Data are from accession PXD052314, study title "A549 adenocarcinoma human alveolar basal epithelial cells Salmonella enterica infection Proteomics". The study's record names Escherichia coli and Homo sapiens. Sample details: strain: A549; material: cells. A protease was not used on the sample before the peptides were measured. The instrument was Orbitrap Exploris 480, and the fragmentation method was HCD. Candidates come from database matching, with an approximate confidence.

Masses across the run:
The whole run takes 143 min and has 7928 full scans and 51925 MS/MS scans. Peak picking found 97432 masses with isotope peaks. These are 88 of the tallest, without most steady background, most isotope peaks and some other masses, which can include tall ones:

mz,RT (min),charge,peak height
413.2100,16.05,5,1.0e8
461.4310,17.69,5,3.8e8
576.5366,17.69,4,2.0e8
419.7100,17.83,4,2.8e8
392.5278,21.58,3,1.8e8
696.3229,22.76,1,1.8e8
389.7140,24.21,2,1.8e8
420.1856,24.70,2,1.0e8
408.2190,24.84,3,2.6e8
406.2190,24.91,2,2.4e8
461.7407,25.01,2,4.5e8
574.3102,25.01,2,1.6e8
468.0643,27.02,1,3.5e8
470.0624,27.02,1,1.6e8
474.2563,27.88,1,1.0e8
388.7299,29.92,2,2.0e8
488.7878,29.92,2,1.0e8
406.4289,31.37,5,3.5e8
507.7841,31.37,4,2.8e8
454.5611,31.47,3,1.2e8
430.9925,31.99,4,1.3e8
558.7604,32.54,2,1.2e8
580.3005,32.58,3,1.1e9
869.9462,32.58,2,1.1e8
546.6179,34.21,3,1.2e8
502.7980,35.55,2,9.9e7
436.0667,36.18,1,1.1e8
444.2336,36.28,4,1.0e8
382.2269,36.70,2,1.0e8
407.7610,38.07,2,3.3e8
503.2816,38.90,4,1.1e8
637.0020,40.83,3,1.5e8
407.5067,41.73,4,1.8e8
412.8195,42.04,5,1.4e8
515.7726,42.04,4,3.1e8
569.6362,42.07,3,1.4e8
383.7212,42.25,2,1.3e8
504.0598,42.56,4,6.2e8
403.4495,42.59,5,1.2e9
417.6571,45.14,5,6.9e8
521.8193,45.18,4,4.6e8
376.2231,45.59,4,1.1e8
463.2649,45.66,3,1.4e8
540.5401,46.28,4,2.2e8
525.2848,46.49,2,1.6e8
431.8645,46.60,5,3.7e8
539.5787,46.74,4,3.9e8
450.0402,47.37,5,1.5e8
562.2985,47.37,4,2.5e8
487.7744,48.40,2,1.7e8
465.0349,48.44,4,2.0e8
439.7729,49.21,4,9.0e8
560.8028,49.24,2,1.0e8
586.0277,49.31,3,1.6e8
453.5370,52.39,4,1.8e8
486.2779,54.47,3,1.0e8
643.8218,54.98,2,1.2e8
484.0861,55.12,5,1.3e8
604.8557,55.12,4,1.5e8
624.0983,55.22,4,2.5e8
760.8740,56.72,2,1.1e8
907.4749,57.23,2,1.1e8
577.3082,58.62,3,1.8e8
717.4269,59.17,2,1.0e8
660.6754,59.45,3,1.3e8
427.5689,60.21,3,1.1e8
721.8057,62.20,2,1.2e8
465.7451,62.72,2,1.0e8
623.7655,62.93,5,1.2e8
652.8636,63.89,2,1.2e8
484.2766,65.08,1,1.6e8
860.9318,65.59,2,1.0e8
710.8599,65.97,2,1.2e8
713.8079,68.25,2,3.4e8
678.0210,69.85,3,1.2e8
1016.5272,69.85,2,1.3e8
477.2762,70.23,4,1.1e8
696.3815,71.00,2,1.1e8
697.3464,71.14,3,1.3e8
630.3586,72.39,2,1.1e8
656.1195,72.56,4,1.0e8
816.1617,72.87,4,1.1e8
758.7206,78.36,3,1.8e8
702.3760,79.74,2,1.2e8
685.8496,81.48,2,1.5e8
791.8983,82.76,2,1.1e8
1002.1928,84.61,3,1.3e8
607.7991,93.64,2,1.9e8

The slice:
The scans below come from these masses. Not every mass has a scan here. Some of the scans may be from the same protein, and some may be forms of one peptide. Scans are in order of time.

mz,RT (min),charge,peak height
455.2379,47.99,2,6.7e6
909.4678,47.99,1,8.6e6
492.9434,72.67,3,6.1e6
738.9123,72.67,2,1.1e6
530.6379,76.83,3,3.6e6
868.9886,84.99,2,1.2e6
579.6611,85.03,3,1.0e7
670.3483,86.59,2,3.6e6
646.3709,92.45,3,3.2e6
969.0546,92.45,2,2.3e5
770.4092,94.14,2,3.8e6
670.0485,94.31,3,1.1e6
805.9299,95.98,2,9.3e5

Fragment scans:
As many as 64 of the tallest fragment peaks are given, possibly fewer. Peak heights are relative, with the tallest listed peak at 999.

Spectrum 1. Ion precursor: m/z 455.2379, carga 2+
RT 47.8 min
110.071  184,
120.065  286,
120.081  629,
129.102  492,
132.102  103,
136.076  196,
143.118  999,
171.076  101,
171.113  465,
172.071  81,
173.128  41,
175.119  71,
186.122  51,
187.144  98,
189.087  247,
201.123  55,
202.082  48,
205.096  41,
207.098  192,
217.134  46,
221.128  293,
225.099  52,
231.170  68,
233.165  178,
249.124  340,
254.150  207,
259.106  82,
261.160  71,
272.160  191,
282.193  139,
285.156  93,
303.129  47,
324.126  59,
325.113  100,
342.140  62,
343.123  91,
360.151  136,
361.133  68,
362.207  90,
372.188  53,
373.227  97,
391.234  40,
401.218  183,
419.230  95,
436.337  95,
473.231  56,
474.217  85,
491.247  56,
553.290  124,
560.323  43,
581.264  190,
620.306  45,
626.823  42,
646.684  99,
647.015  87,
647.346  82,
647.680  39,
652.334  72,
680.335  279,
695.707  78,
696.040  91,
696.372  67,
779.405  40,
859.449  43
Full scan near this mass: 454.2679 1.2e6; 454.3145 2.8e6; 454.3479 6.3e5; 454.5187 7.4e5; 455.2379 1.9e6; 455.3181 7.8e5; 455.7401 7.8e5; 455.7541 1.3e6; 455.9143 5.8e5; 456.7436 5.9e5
Fragment assignments: 143.118 -> a2 | 120.081 -> Imm-F | 171.113 -> b2 | 249.124 -> int. TF | 221.128 -> int. TF-CO | 120.065 -> y1 | 189.087 -> y2-H2O | 254.150 -> b3-H2O | 207.098 -> y2 | 272.160 -> b3 | 401.218 -> b4-H2O | 233.165 -> int. FI-CO | 360.151 -> y4-H2O | 419.230 -> b4 | 285.156 -> int. IGN | 362.207 -> int. TFI | 474.217 -> y5-NH3 | 259.106 -> int. GNS | 172.071 -> int. GN | 261.160 -> int. FI | 361.133 -> y4-NH3 | 473.231 -> y5-H2O | 491.247 -> y5 | 201.123 -> int. VT | 372.188 -> int. IGNS | 202.082 -> int. NS | 303.129 -> y3-H2O | 620.306 -> y6-H2O | 173.128 -> int. VT-CO | 391.234 -> a4
Leading candidate: AVTFIGNST
ID confidence: high, 99%
Other candidates: none

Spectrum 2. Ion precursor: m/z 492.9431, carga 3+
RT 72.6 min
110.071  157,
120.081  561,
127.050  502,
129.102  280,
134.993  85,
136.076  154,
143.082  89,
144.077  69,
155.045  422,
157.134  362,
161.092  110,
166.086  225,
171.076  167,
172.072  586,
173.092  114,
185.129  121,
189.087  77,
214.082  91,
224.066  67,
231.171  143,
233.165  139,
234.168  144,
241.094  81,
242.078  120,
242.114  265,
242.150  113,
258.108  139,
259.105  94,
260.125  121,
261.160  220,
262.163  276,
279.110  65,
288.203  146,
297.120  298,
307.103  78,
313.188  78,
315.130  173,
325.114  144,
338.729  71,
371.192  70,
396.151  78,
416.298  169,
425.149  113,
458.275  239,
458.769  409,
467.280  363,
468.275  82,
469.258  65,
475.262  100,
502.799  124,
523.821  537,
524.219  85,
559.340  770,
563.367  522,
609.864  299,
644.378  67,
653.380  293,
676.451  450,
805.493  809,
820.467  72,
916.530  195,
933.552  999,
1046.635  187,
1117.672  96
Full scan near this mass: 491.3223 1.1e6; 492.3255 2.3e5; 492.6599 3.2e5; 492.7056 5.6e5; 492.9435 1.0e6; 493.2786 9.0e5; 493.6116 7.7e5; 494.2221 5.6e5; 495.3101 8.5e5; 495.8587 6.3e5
Fragment assignments: 933.552 -> y7 | 805.493 -> y6 | 559.340 -> y9++ | 172.072 -> b2 | 120.081 -> Imm-F | 523.821 -> y8++ | 563.367 -> y4 | 676.451 -> y5 | 155.045 -> b2-NH3 | 458.769 -> y7-NH3++ | 467.280 -> y7++ | 157.134 -> int. AI-CO | 609.864 -> y10++ | 653.380 -> y11++ | 242.114 -> int. STA-H2O | 458.275 -> y7-H2O++ | 261.160 -> int. LF | 916.530 -> y7-NH3 | 1046.635 -> y8 | 416.298 -> y3 | 171.076 -> int. ST-H2O | 288.203 -> y2 | 258.108 -> int. QE | 233.165 -> int. LF-CO | 185.129 -> int. AI | 260.125 -> int. STA | 242.078 -> b3-NH3 | 173.092 -> int. TA | 242.150 -> int. IQ | 161.092 -> int. ST-CO | 1117.672 -> y9 | 259.105 -> b3 | 241.094 -> b3-H2O | 313.188 -> int. AIQ | 189.087 -> int. ST | 338.729 -> y5++ | 371.192 -> int. IQE | 144.077 -> a2 | 644.378 -> y11-H2O++
Leading candidate: GNSTAIQELFKRI
ID confidence: high, 99%
Other candidates: none

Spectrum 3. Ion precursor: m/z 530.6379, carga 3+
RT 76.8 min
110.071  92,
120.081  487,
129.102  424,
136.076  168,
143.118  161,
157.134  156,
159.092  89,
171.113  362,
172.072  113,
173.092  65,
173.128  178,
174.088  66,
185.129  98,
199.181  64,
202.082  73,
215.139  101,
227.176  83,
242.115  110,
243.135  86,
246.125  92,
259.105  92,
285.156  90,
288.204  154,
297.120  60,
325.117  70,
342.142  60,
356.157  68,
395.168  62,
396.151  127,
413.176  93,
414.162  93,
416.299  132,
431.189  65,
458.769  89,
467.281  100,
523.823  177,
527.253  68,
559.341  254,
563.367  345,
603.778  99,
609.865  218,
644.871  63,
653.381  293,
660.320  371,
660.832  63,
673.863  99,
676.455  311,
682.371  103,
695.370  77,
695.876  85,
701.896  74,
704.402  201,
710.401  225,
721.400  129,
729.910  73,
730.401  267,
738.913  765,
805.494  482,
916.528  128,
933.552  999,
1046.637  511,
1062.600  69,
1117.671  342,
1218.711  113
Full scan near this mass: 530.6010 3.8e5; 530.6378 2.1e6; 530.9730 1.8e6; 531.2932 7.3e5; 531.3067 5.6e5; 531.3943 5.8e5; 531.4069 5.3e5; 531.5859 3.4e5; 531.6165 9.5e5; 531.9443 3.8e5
Compared with scan 2, this peptide measures about 113.08 Da heavier. Shared peaks include scan 2's y7, y7++, y8, y8++, y9, y9++, y10++ and y11++. Shifted by that mass: that scan's b2 to 285.156 (b3 here).
Fragment assignments: 933.552 -> y7 | 738.913 -> y13++ | 1046.637 -> y8 | 120.081 -> Imm-F | 805.494 -> y6 | 171.113 -> b2 | 563.367 -> y4 | 1117.671 -> y9 | 676.455 -> y5 | 653.381 -> y11++ | 730.401 -> y13-NH3++ | 559.341 -> y9++ | 710.401 -> y12++ | 609.865 -> y10++ | 523.823 -> y8++ | 143.118 -> a2 | 157.134 -> int. AI-CO | 288.204 -> y2 | 416.299 -> y3 | 721.400 -> b13-NH3++ | 916.528 -> y7-NH3 | 1218.711 -> y10 | 172.072 -> int. GN | 215.139 -> int. EL-CO | 467.281 -> y7++ | 185.129 -> int. AI | 259.105 -> int. GNS | 285.156 -> b3 | 458.769 -> y7-NH3++ | 243.135 -> int. EL | 701.896 -> y12-NH3++ | 729.910 -> b13++ | 202.082 -> int. NS | 174.088 -> int. NS-CO | 173.092 -> int. TA | 644.871 -> y11-NH3++
Leading candidate: IGNSTAIQELFKRI
ID confidence: high, 99%
Other candidates: none

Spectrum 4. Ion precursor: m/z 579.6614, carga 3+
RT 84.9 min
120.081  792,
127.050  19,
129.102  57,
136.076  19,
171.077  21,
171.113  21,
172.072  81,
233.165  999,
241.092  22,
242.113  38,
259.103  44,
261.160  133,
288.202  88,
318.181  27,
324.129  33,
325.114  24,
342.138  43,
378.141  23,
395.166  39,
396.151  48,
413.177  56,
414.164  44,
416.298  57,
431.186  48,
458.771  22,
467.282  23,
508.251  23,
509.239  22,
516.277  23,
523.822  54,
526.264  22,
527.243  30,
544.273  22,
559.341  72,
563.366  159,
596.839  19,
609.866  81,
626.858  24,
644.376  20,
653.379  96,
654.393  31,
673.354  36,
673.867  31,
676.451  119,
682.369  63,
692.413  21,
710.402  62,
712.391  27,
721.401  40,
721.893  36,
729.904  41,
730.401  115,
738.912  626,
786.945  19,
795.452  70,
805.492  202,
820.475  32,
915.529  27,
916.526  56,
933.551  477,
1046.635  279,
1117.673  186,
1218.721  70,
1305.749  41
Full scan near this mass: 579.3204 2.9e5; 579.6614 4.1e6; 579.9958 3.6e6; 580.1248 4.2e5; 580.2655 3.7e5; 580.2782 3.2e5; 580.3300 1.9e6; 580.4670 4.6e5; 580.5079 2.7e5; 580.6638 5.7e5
Compared with scan 3, the neutral mass is about 147.07 Da heavier. The peaks in common include that scan's y8++, y9, y9++, y10, y10++, y11++, y12++ and y13++. Moved by the same mass: scan 3's b2 to 318.181 (b3 here).
Fragment assignments: 233.165 -> a2 | 120.081 -> Imm-F | 738.912 -> y13++ | 933.551 -> y7 | 1046.635 -> y8 | 805.492 -> y6 | 1117.673 -> y9 | 563.366 -> y4 | 261.160 -> b2 | 676.451 -> y5 | 730.401 -> y13-NH3++ | 653.379 -> y11++ | 288.202 -> y2 | 609.866 -> y10++ | 172.072 -> int. GN | 559.341 -> y9++ | 1218.721 -> y10 | 795.452 -> y14++ | 710.402 -> y12++ | 416.298 -> y3 | 916.526 -> y7-NH3 | 523.822 -> y8++ | 259.103 -> int. GNS | 1305.749 -> y11 | 729.904 -> y13-H2O++ | 318.181 -> b3 | 467.282 -> y7++ | 241.092 -> int. GNS-H2O | 458.771 -> y7-NH3++ | 171.113 -> int. IG | 644.376 -> y11-H2O++ | 786.945 -> y14-NH3++
Leading candidate: FIGNSTAIQELFKRI
ID confidence: high, 99%
Other candidates: none

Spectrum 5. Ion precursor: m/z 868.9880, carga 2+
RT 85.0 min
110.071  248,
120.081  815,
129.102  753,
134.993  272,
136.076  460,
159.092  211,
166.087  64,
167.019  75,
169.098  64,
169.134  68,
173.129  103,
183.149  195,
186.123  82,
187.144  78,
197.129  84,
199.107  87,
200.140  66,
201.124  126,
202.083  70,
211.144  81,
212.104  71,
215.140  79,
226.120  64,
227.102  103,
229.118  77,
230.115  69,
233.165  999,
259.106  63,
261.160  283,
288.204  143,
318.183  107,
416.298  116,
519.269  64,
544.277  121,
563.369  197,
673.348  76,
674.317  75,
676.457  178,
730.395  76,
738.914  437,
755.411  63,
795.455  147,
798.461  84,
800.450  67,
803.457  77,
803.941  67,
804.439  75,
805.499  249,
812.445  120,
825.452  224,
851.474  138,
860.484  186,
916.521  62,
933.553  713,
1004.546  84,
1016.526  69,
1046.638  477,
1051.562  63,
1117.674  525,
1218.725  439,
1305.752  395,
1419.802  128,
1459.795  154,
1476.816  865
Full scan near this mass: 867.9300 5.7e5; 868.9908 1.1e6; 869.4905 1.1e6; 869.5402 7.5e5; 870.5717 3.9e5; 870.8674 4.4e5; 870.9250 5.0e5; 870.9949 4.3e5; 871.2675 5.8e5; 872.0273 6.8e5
The same neutral mass as scan 4, in a different charge state and at about the same time. Shared peaks include that scan's y6, y7, y8, y9, y10, y11, y13++ and y14++.
Fragment assignments: 233.165 -> a2 | 1476.816 -> y13 | 120.081 -> Imm-F | 933.553 -> y7 | 1117.674 -> y9 | 1046.638 -> y8 | 1218.725 -> y10 | 738.914 -> y13++ | 1305.752 -> y11 | 261.160 -> b2 | 805.499 -> y6 | 563.369 -> y4 | 860.484 -> parent-NH3++ | 676.457 -> y5 | 1459.795 -> y13-NH3 | 795.455 -> y14++ | 288.204 -> y2 | 1419.802 -> y12 | 416.298 -> y3 | 318.183 -> b3 | 730.395 -> y13-NH3++ | 674.317 -> b7-NH3 | 202.083 -> int. NS | 259.106 -> int. GNS | 916.521 -> y7-NH3
Leading candidate: FIGNSTAIQELFKRI
ID confidence: high, 99%
Other candidates: none

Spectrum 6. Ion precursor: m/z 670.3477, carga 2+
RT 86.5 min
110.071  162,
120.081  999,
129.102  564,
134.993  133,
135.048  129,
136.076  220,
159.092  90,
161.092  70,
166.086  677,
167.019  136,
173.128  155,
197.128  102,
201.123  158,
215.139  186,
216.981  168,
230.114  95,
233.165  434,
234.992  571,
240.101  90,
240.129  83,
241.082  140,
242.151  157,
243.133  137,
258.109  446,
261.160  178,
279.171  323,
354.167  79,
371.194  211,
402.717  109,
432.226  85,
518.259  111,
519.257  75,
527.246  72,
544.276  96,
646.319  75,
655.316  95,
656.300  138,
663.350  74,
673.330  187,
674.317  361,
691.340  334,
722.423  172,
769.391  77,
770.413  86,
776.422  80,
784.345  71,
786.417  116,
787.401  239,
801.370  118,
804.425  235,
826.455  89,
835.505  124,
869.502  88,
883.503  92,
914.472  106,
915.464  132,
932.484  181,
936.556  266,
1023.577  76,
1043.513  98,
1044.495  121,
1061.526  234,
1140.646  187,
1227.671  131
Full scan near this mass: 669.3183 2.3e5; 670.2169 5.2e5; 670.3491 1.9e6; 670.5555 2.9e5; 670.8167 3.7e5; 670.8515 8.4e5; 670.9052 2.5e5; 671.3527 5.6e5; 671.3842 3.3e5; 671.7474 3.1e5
Compared with scan 5, the neutral mass is about 397.28 Da lighter. Shared peaks include scan 5's b2. Moved by the same mass: that scan's y4 to 166.086 (y1 here), y5 to 279.171 (y2 here).
Fragment assignments: 120.081 -> Imm-F | 166.086 -> y1 | 258.109 -> int. QE | 233.165 -> a2 | 674.317 -> b7-NH3 | 691.340 -> b7 | 279.171 -> y2 | 787.401 -> b8-NH3 | 804.425 -> b8 | 1061.526 -> b10 | 371.194 -> int. IQE | 673.330 -> b7-H2O | 215.139 -> int. EL-CO | 932.484 -> b9 | 261.160 -> b2 | 242.151 -> int. IQ | 243.133 -> int. EL | 915.464 -> b9-NH3 | 1044.495 -> b10-NH3 | 786.417 -> b8-H2O | 518.259 -> y4-H2O | 914.472 -> b9-H2O | 1043.513 -> b10-H2O | 230.114 -> int. QE-CO | 432.226 -> b4 | 519.257 -> b5 | 663.350 -> a7
Leading candidate: FIGNSTAIQELF
ID confidence: high, 99%
Other candidates: none

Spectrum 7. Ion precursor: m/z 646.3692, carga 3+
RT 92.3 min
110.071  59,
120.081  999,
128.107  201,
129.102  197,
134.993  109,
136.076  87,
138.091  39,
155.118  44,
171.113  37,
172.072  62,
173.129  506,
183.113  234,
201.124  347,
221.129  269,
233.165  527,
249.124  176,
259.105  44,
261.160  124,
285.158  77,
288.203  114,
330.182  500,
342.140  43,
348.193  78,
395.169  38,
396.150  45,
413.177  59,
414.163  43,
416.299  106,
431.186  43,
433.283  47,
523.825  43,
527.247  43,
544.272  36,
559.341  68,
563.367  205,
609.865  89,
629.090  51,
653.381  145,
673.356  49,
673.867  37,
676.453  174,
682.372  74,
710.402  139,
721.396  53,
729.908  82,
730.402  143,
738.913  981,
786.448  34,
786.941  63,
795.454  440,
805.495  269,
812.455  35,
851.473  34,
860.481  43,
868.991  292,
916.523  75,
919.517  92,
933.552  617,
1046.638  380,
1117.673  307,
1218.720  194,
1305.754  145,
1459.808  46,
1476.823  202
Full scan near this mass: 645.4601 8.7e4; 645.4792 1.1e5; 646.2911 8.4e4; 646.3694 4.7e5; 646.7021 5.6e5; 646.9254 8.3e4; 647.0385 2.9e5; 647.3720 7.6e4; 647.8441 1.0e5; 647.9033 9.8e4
Compared with scan 4, this peptide measures about 200.12 Da heavier. The peaks in common include scan 4's y9++, y10, y10++, y11, y11++, y12++, y13++ and y14++.
Fragment assignments: 120.081 -> Imm-F | 738.913 -> y13++ | 933.552 -> y7 | 233.165 -> int. FI-CO | 173.129 -> a2 | 330.182 -> b3-H2O | 795.454 -> y14++ | 1046.638 -> y8 | 201.124 -> b2 | 1117.673 -> y9 | 868.991 -> y15++ | 221.129 -> int. TF-CO | 805.495 -> y6 | 183.113 -> b2-H2O | 563.367 -> y4 | 1476.823 -> y13 | 1218.720 -> y10 | 249.124 -> int. TF | 676.453 -> y5 | 653.381 -> y11++ | 1305.754 -> y11 | 730.402 -> y13-NH3++ | 710.402 -> y12++ | 261.160 -> int. FI | 288.203 -> y2 | 416.299 -> y3 | 919.517 -> y16++ | 609.865 -> y10++ | 729.908 -> y13-H2O++ | 348.193 -> b3 | 285.158 -> int. IGN | 916.523 -> y7-NH3 | 559.341 -> y9++ | 786.941 -> y14-NH3++ | 172.072 -> int. GN | 259.105 -> int. GNS | 523.825 -> y8++ | 860.481 -> y15-NH3++ | 171.113 -> int. IG | 786.448 -> y14-H2O++
Leading candidate: VTFIGNSTAIQELFKRI
ID confidence: high, 99%
Other candidates: none

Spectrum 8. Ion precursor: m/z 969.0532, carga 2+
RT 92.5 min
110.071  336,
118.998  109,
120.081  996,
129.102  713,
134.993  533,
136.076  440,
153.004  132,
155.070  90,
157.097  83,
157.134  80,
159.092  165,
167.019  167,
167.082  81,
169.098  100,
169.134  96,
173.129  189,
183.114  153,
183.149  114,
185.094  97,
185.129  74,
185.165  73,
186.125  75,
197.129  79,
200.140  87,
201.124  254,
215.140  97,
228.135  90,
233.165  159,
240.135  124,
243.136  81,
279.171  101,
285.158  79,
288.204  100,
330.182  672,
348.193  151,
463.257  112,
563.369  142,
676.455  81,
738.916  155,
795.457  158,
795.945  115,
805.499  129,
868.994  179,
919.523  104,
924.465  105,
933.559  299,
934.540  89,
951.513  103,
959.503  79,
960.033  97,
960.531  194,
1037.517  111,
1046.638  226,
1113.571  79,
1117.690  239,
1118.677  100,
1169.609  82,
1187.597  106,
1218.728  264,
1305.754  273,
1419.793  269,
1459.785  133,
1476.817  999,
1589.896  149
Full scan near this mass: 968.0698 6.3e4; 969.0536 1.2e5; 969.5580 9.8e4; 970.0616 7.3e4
The same neutral mass as scan 7, in a different charge state and at about the same time. Recurring here: scan 7's y9, y10, y11, y13, y13++, y14++, y15++ and y16++.
Fragment assignments: 1476.817 -> y13 | 120.081 -> Imm-F | 330.182 -> b3-H2O | 933.559 -> y7 | 1305.754 -> y11 | 1419.793 -> y12 | 1218.728 -> y10 | 201.124 -> b2 | 1117.690 -> y9 | 1046.638 -> y8 | 960.531 -> parent-NH3++ | 173.129 -> a2 | 868.994 -> y15++ | 795.457 -> y14++ | 738.916 -> y13++ | 183.114 -> b2-H2O | 348.193 -> b3 | 1589.896 -> y14 | 563.369 -> y4 | 1459.785 -> y13-NH3 | 805.499 -> y6 | 919.523 -> y16++ | 288.204 -> y2 | 960.033 -> parent-H2O++ | 215.140 -> int. EL-CO | 676.455 -> y5 | 243.136 -> int. EL | 157.134 -> int. AI-CO | 285.158 -> int. IGN | 185.129 -> int. AI
Leading candidate: VTFIGNSTAIQELFKRI
ID confidence: fairly high, 90%
Other candidates: none

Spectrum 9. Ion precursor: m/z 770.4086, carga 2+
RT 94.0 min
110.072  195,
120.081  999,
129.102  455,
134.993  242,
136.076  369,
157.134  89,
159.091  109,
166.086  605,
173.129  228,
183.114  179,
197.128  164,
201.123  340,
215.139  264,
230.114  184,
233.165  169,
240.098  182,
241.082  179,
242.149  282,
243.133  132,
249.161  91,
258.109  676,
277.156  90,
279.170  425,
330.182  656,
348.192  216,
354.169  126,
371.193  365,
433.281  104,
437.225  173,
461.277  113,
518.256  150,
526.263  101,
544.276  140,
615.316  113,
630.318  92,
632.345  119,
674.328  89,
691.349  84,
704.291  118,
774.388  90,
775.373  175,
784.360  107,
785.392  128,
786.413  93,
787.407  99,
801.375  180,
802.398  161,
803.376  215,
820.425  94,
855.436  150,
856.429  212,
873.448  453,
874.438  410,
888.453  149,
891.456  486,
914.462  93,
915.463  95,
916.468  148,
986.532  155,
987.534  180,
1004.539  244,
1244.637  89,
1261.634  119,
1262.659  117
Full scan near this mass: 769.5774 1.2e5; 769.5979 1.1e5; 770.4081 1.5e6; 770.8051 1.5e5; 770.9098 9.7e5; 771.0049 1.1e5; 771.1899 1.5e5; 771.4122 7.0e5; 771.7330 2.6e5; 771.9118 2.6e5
Relative to scan 6, this peptide measures about 200.12 Da heavier. Shared peaks include that scan's y1 and y2. Shifted by that mass: scan 6's b2 to 461.277 (b4 here), b4 to 632.345 (b6 here), b7 to 891.456 (b9 here), b8 to 1004.539 (b10 here), b10 to 1261.634 (b12 here).
Fragment assignments: 120.081 -> Imm-F | 258.109 -> int. QE | 330.182 -> b3-H2O | 166.086 -> y1 | 891.456 -> b9 | 873.448 -> b9-H2O | 279.170 -> y2 | 874.438 -> b9-NH3 | 371.193 -> int. IQE | 201.123 -> b2 | 242.149 -> int. IQ | 215.139 -> int. EL-CO | 1004.539 -> b10 | 173.129 -> a2 | 348.192 -> b3 | 230.114 -> int. QE-CO | 240.098 -> int. QE-H2O | 987.534 -> b10-H2O 13C | 183.114 -> b2-H2O | 986.532 -> b10-H2O | 518.256 -> y4-H2O | 243.133 -> int. EL | 1261.634 -> b12 | 632.345 -> b6 | 615.316 -> b6-NH3 | 461.277 -> b4 | 433.281 -> a4 | 820.425 -> b8
Leading candidate: VTFIGNSTAIQELF
ID confidence: high, 99%
Other candidates: none

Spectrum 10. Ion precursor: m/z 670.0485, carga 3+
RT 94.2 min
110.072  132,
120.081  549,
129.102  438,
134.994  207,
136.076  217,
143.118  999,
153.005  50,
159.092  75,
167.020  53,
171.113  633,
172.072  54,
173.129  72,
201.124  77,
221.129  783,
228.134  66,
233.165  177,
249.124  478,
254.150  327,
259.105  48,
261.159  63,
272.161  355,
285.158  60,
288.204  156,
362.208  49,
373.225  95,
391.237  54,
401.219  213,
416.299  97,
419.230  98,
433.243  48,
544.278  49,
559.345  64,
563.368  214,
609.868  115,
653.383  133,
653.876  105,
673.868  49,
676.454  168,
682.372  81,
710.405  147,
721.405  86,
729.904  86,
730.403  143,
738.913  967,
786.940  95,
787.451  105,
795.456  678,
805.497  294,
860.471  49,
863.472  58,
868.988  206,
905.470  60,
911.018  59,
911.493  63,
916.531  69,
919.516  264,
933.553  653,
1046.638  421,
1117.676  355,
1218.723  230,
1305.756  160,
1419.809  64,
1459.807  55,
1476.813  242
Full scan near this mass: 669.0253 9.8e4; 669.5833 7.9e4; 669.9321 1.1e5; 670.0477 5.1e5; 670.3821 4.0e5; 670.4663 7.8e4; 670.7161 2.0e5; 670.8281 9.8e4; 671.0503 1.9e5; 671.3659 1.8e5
Against scan 8, the neutral mass is about 71.03 Da heavier. The peaks in common include that scan's y10, y11, y12, y13, y13++, y14++, y15++ and y16++. Shifted by that mass: scan 8's b2 to 272.161 (b3 here), b3 to 419.230 (b4 here).
Fragment assignments: 143.118 -> a2 | 738.913 -> y13++ | 221.129 -> int. TF-CO | 795.456 -> y14++ | 933.553 -> y7 | 171.113 -> b2 | 120.081 -> Imm-F | 249.124 -> int. TF | 1046.638 -> y8 | 272.161 -> b3 | 1117.676 -> y9 | 254.150 -> b3-H2O | 805.497 -> y6 | 919.516 -> y16++ | 1476.813 -> y13 | 1218.723 -> y10 | 563.368 -> y4 | 401.219 -> b4-H2O | 868.988 -> y15++ | 233.165 -> int. FI-CO | 676.454 -> y5 | 1305.756 -> y11 | 288.204 -> y2 | 710.405 -> y12++ | 730.403 -> y13-NH3++ | 653.383 -> y11++ | 609.868 -> y10++ | 419.230 -> b4 | 416.299 -> y3 | 786.940 -> y14-NH3++ | 729.904 -> y13-H2O++ | 201.124 -> int. VT | 173.129 -> int. VT-CO | 916.531 -> y7-NH3 | 559.345 -> y9++ | 1419.809 -> y12 | 261.159 -> int. FI | 285.158 -> int. IGN | 391.237 -> a4 | 172.072 -> int. GN | 362.208 -> int. TFI | 860.471 -> y15-NH3++ | 259.105 -> int. GNS
Leading candidate: AVTFIGNSTAIQELFKRI
ID confidence: high, 99%
Other candidates: none

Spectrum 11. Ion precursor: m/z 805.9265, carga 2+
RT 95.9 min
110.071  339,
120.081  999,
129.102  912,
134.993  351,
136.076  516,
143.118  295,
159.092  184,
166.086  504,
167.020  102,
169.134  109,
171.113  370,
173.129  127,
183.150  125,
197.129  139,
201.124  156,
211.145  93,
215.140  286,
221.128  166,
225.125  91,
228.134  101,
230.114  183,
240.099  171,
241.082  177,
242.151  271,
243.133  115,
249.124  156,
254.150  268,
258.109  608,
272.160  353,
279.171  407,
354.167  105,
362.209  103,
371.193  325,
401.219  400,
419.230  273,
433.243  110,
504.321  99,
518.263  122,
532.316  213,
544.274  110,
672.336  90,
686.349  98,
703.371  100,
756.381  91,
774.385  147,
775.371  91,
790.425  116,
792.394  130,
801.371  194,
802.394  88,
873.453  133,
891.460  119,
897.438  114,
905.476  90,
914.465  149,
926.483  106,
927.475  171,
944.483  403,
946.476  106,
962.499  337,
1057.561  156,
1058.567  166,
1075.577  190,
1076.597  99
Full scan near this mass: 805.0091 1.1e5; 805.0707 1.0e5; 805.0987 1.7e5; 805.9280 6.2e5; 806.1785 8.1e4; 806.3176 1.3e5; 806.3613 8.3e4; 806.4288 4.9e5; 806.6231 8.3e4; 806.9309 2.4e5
Relative to scan 9, this peptide measures about 71.04 Da heavier. Shared peaks include that scan's y1 and y2. Moved by the same mass: scan 9's b2 to 272.160 (b3 here), b3 to 419.230 (b4 here), b4 to 532.316 (b5 here), b6 to 703.371 (b7 here), b8 to 891.460 (b9 here).
Fragment assignments: 120.081 -> Imm-F | 258.109 -> int. QE | 166.086 -> y1 | 279.171 -> y2 | 944.483 -> b10-H2O | 401.219 -> b4-H2O | 171.113 -> b2 | 272.160 -> b3 | 962.499 -> b10 | 371.193 -> int. IQE | 143.118 -> a2 | 215.140 -> int. EL-CO | 419.230 -> b4 | 242.151 -> int. IQ | 254.150 -> b3-H2O | 532.316 -> b5 | 1075.577 -> b11 | 230.114 -> int. QE-CO | 240.099 -> int. QE-H2O | 1058.567 -> b11-NH3 | 221.128 -> int. TF-CO | 249.124 -> int. TF | 1057.561 -> b11-H2O | 201.124 -> int. VT | 873.453 -> b9-H2O | 173.129 -> int. VT-CO | 518.263 -> y4-H2O | 891.460 -> b9 | 790.425 -> b8 | 243.133 -> int. EL | 362.209 -> int. TFI | 703.371 -> b7 | 504.321 -> a5 | 686.349 -> b7-NH3 | 225.125 -> int. EL-H2O
Leading candidate: AVTFIGNSTAIQELF
ID confidence: high, 99%
Other candidates: none

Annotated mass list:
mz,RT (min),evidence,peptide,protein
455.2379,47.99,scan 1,AVTFIGNST,TUBB
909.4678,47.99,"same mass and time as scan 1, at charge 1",AVTFIGNST,TUBB
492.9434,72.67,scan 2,GNSTAIQELFKRI,TUBB (or a close relative)
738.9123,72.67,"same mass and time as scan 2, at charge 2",GNSTAIQELFKRI,TUBB (or a close relative)
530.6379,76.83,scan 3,IGNSTAIQELFKRI,TUBB (or a close relative)
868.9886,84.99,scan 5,FIGNSTAIQELFKRI,TUBB (or a close relative)
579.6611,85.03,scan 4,FIGNSTAIQELFKRI,TUBB (or a close relative)
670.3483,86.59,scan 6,FIGNSTAIQELF,TUBB (or a close relative)
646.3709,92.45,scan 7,VTFIGNSTAIQELFKRI,TUBB
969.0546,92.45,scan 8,VTFIGNSTAIQELFKRI,TUBB
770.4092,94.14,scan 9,VTFIGNSTAIQELF,TUBB
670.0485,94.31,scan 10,AVTFIGNSTAIQELFKRI,TUBB
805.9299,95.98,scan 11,AVTFIGNSTAIQELF,TUBB

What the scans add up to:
- Scans 1, 2, 3, 4, 5, 6, 7, 8, 9, 10 and 11: 9 peptides of Tubulin beta chain (TUBB, P07437). These scans cover residues 364-381 of its 444 residues. 4 of the peptides could also come from a close relative.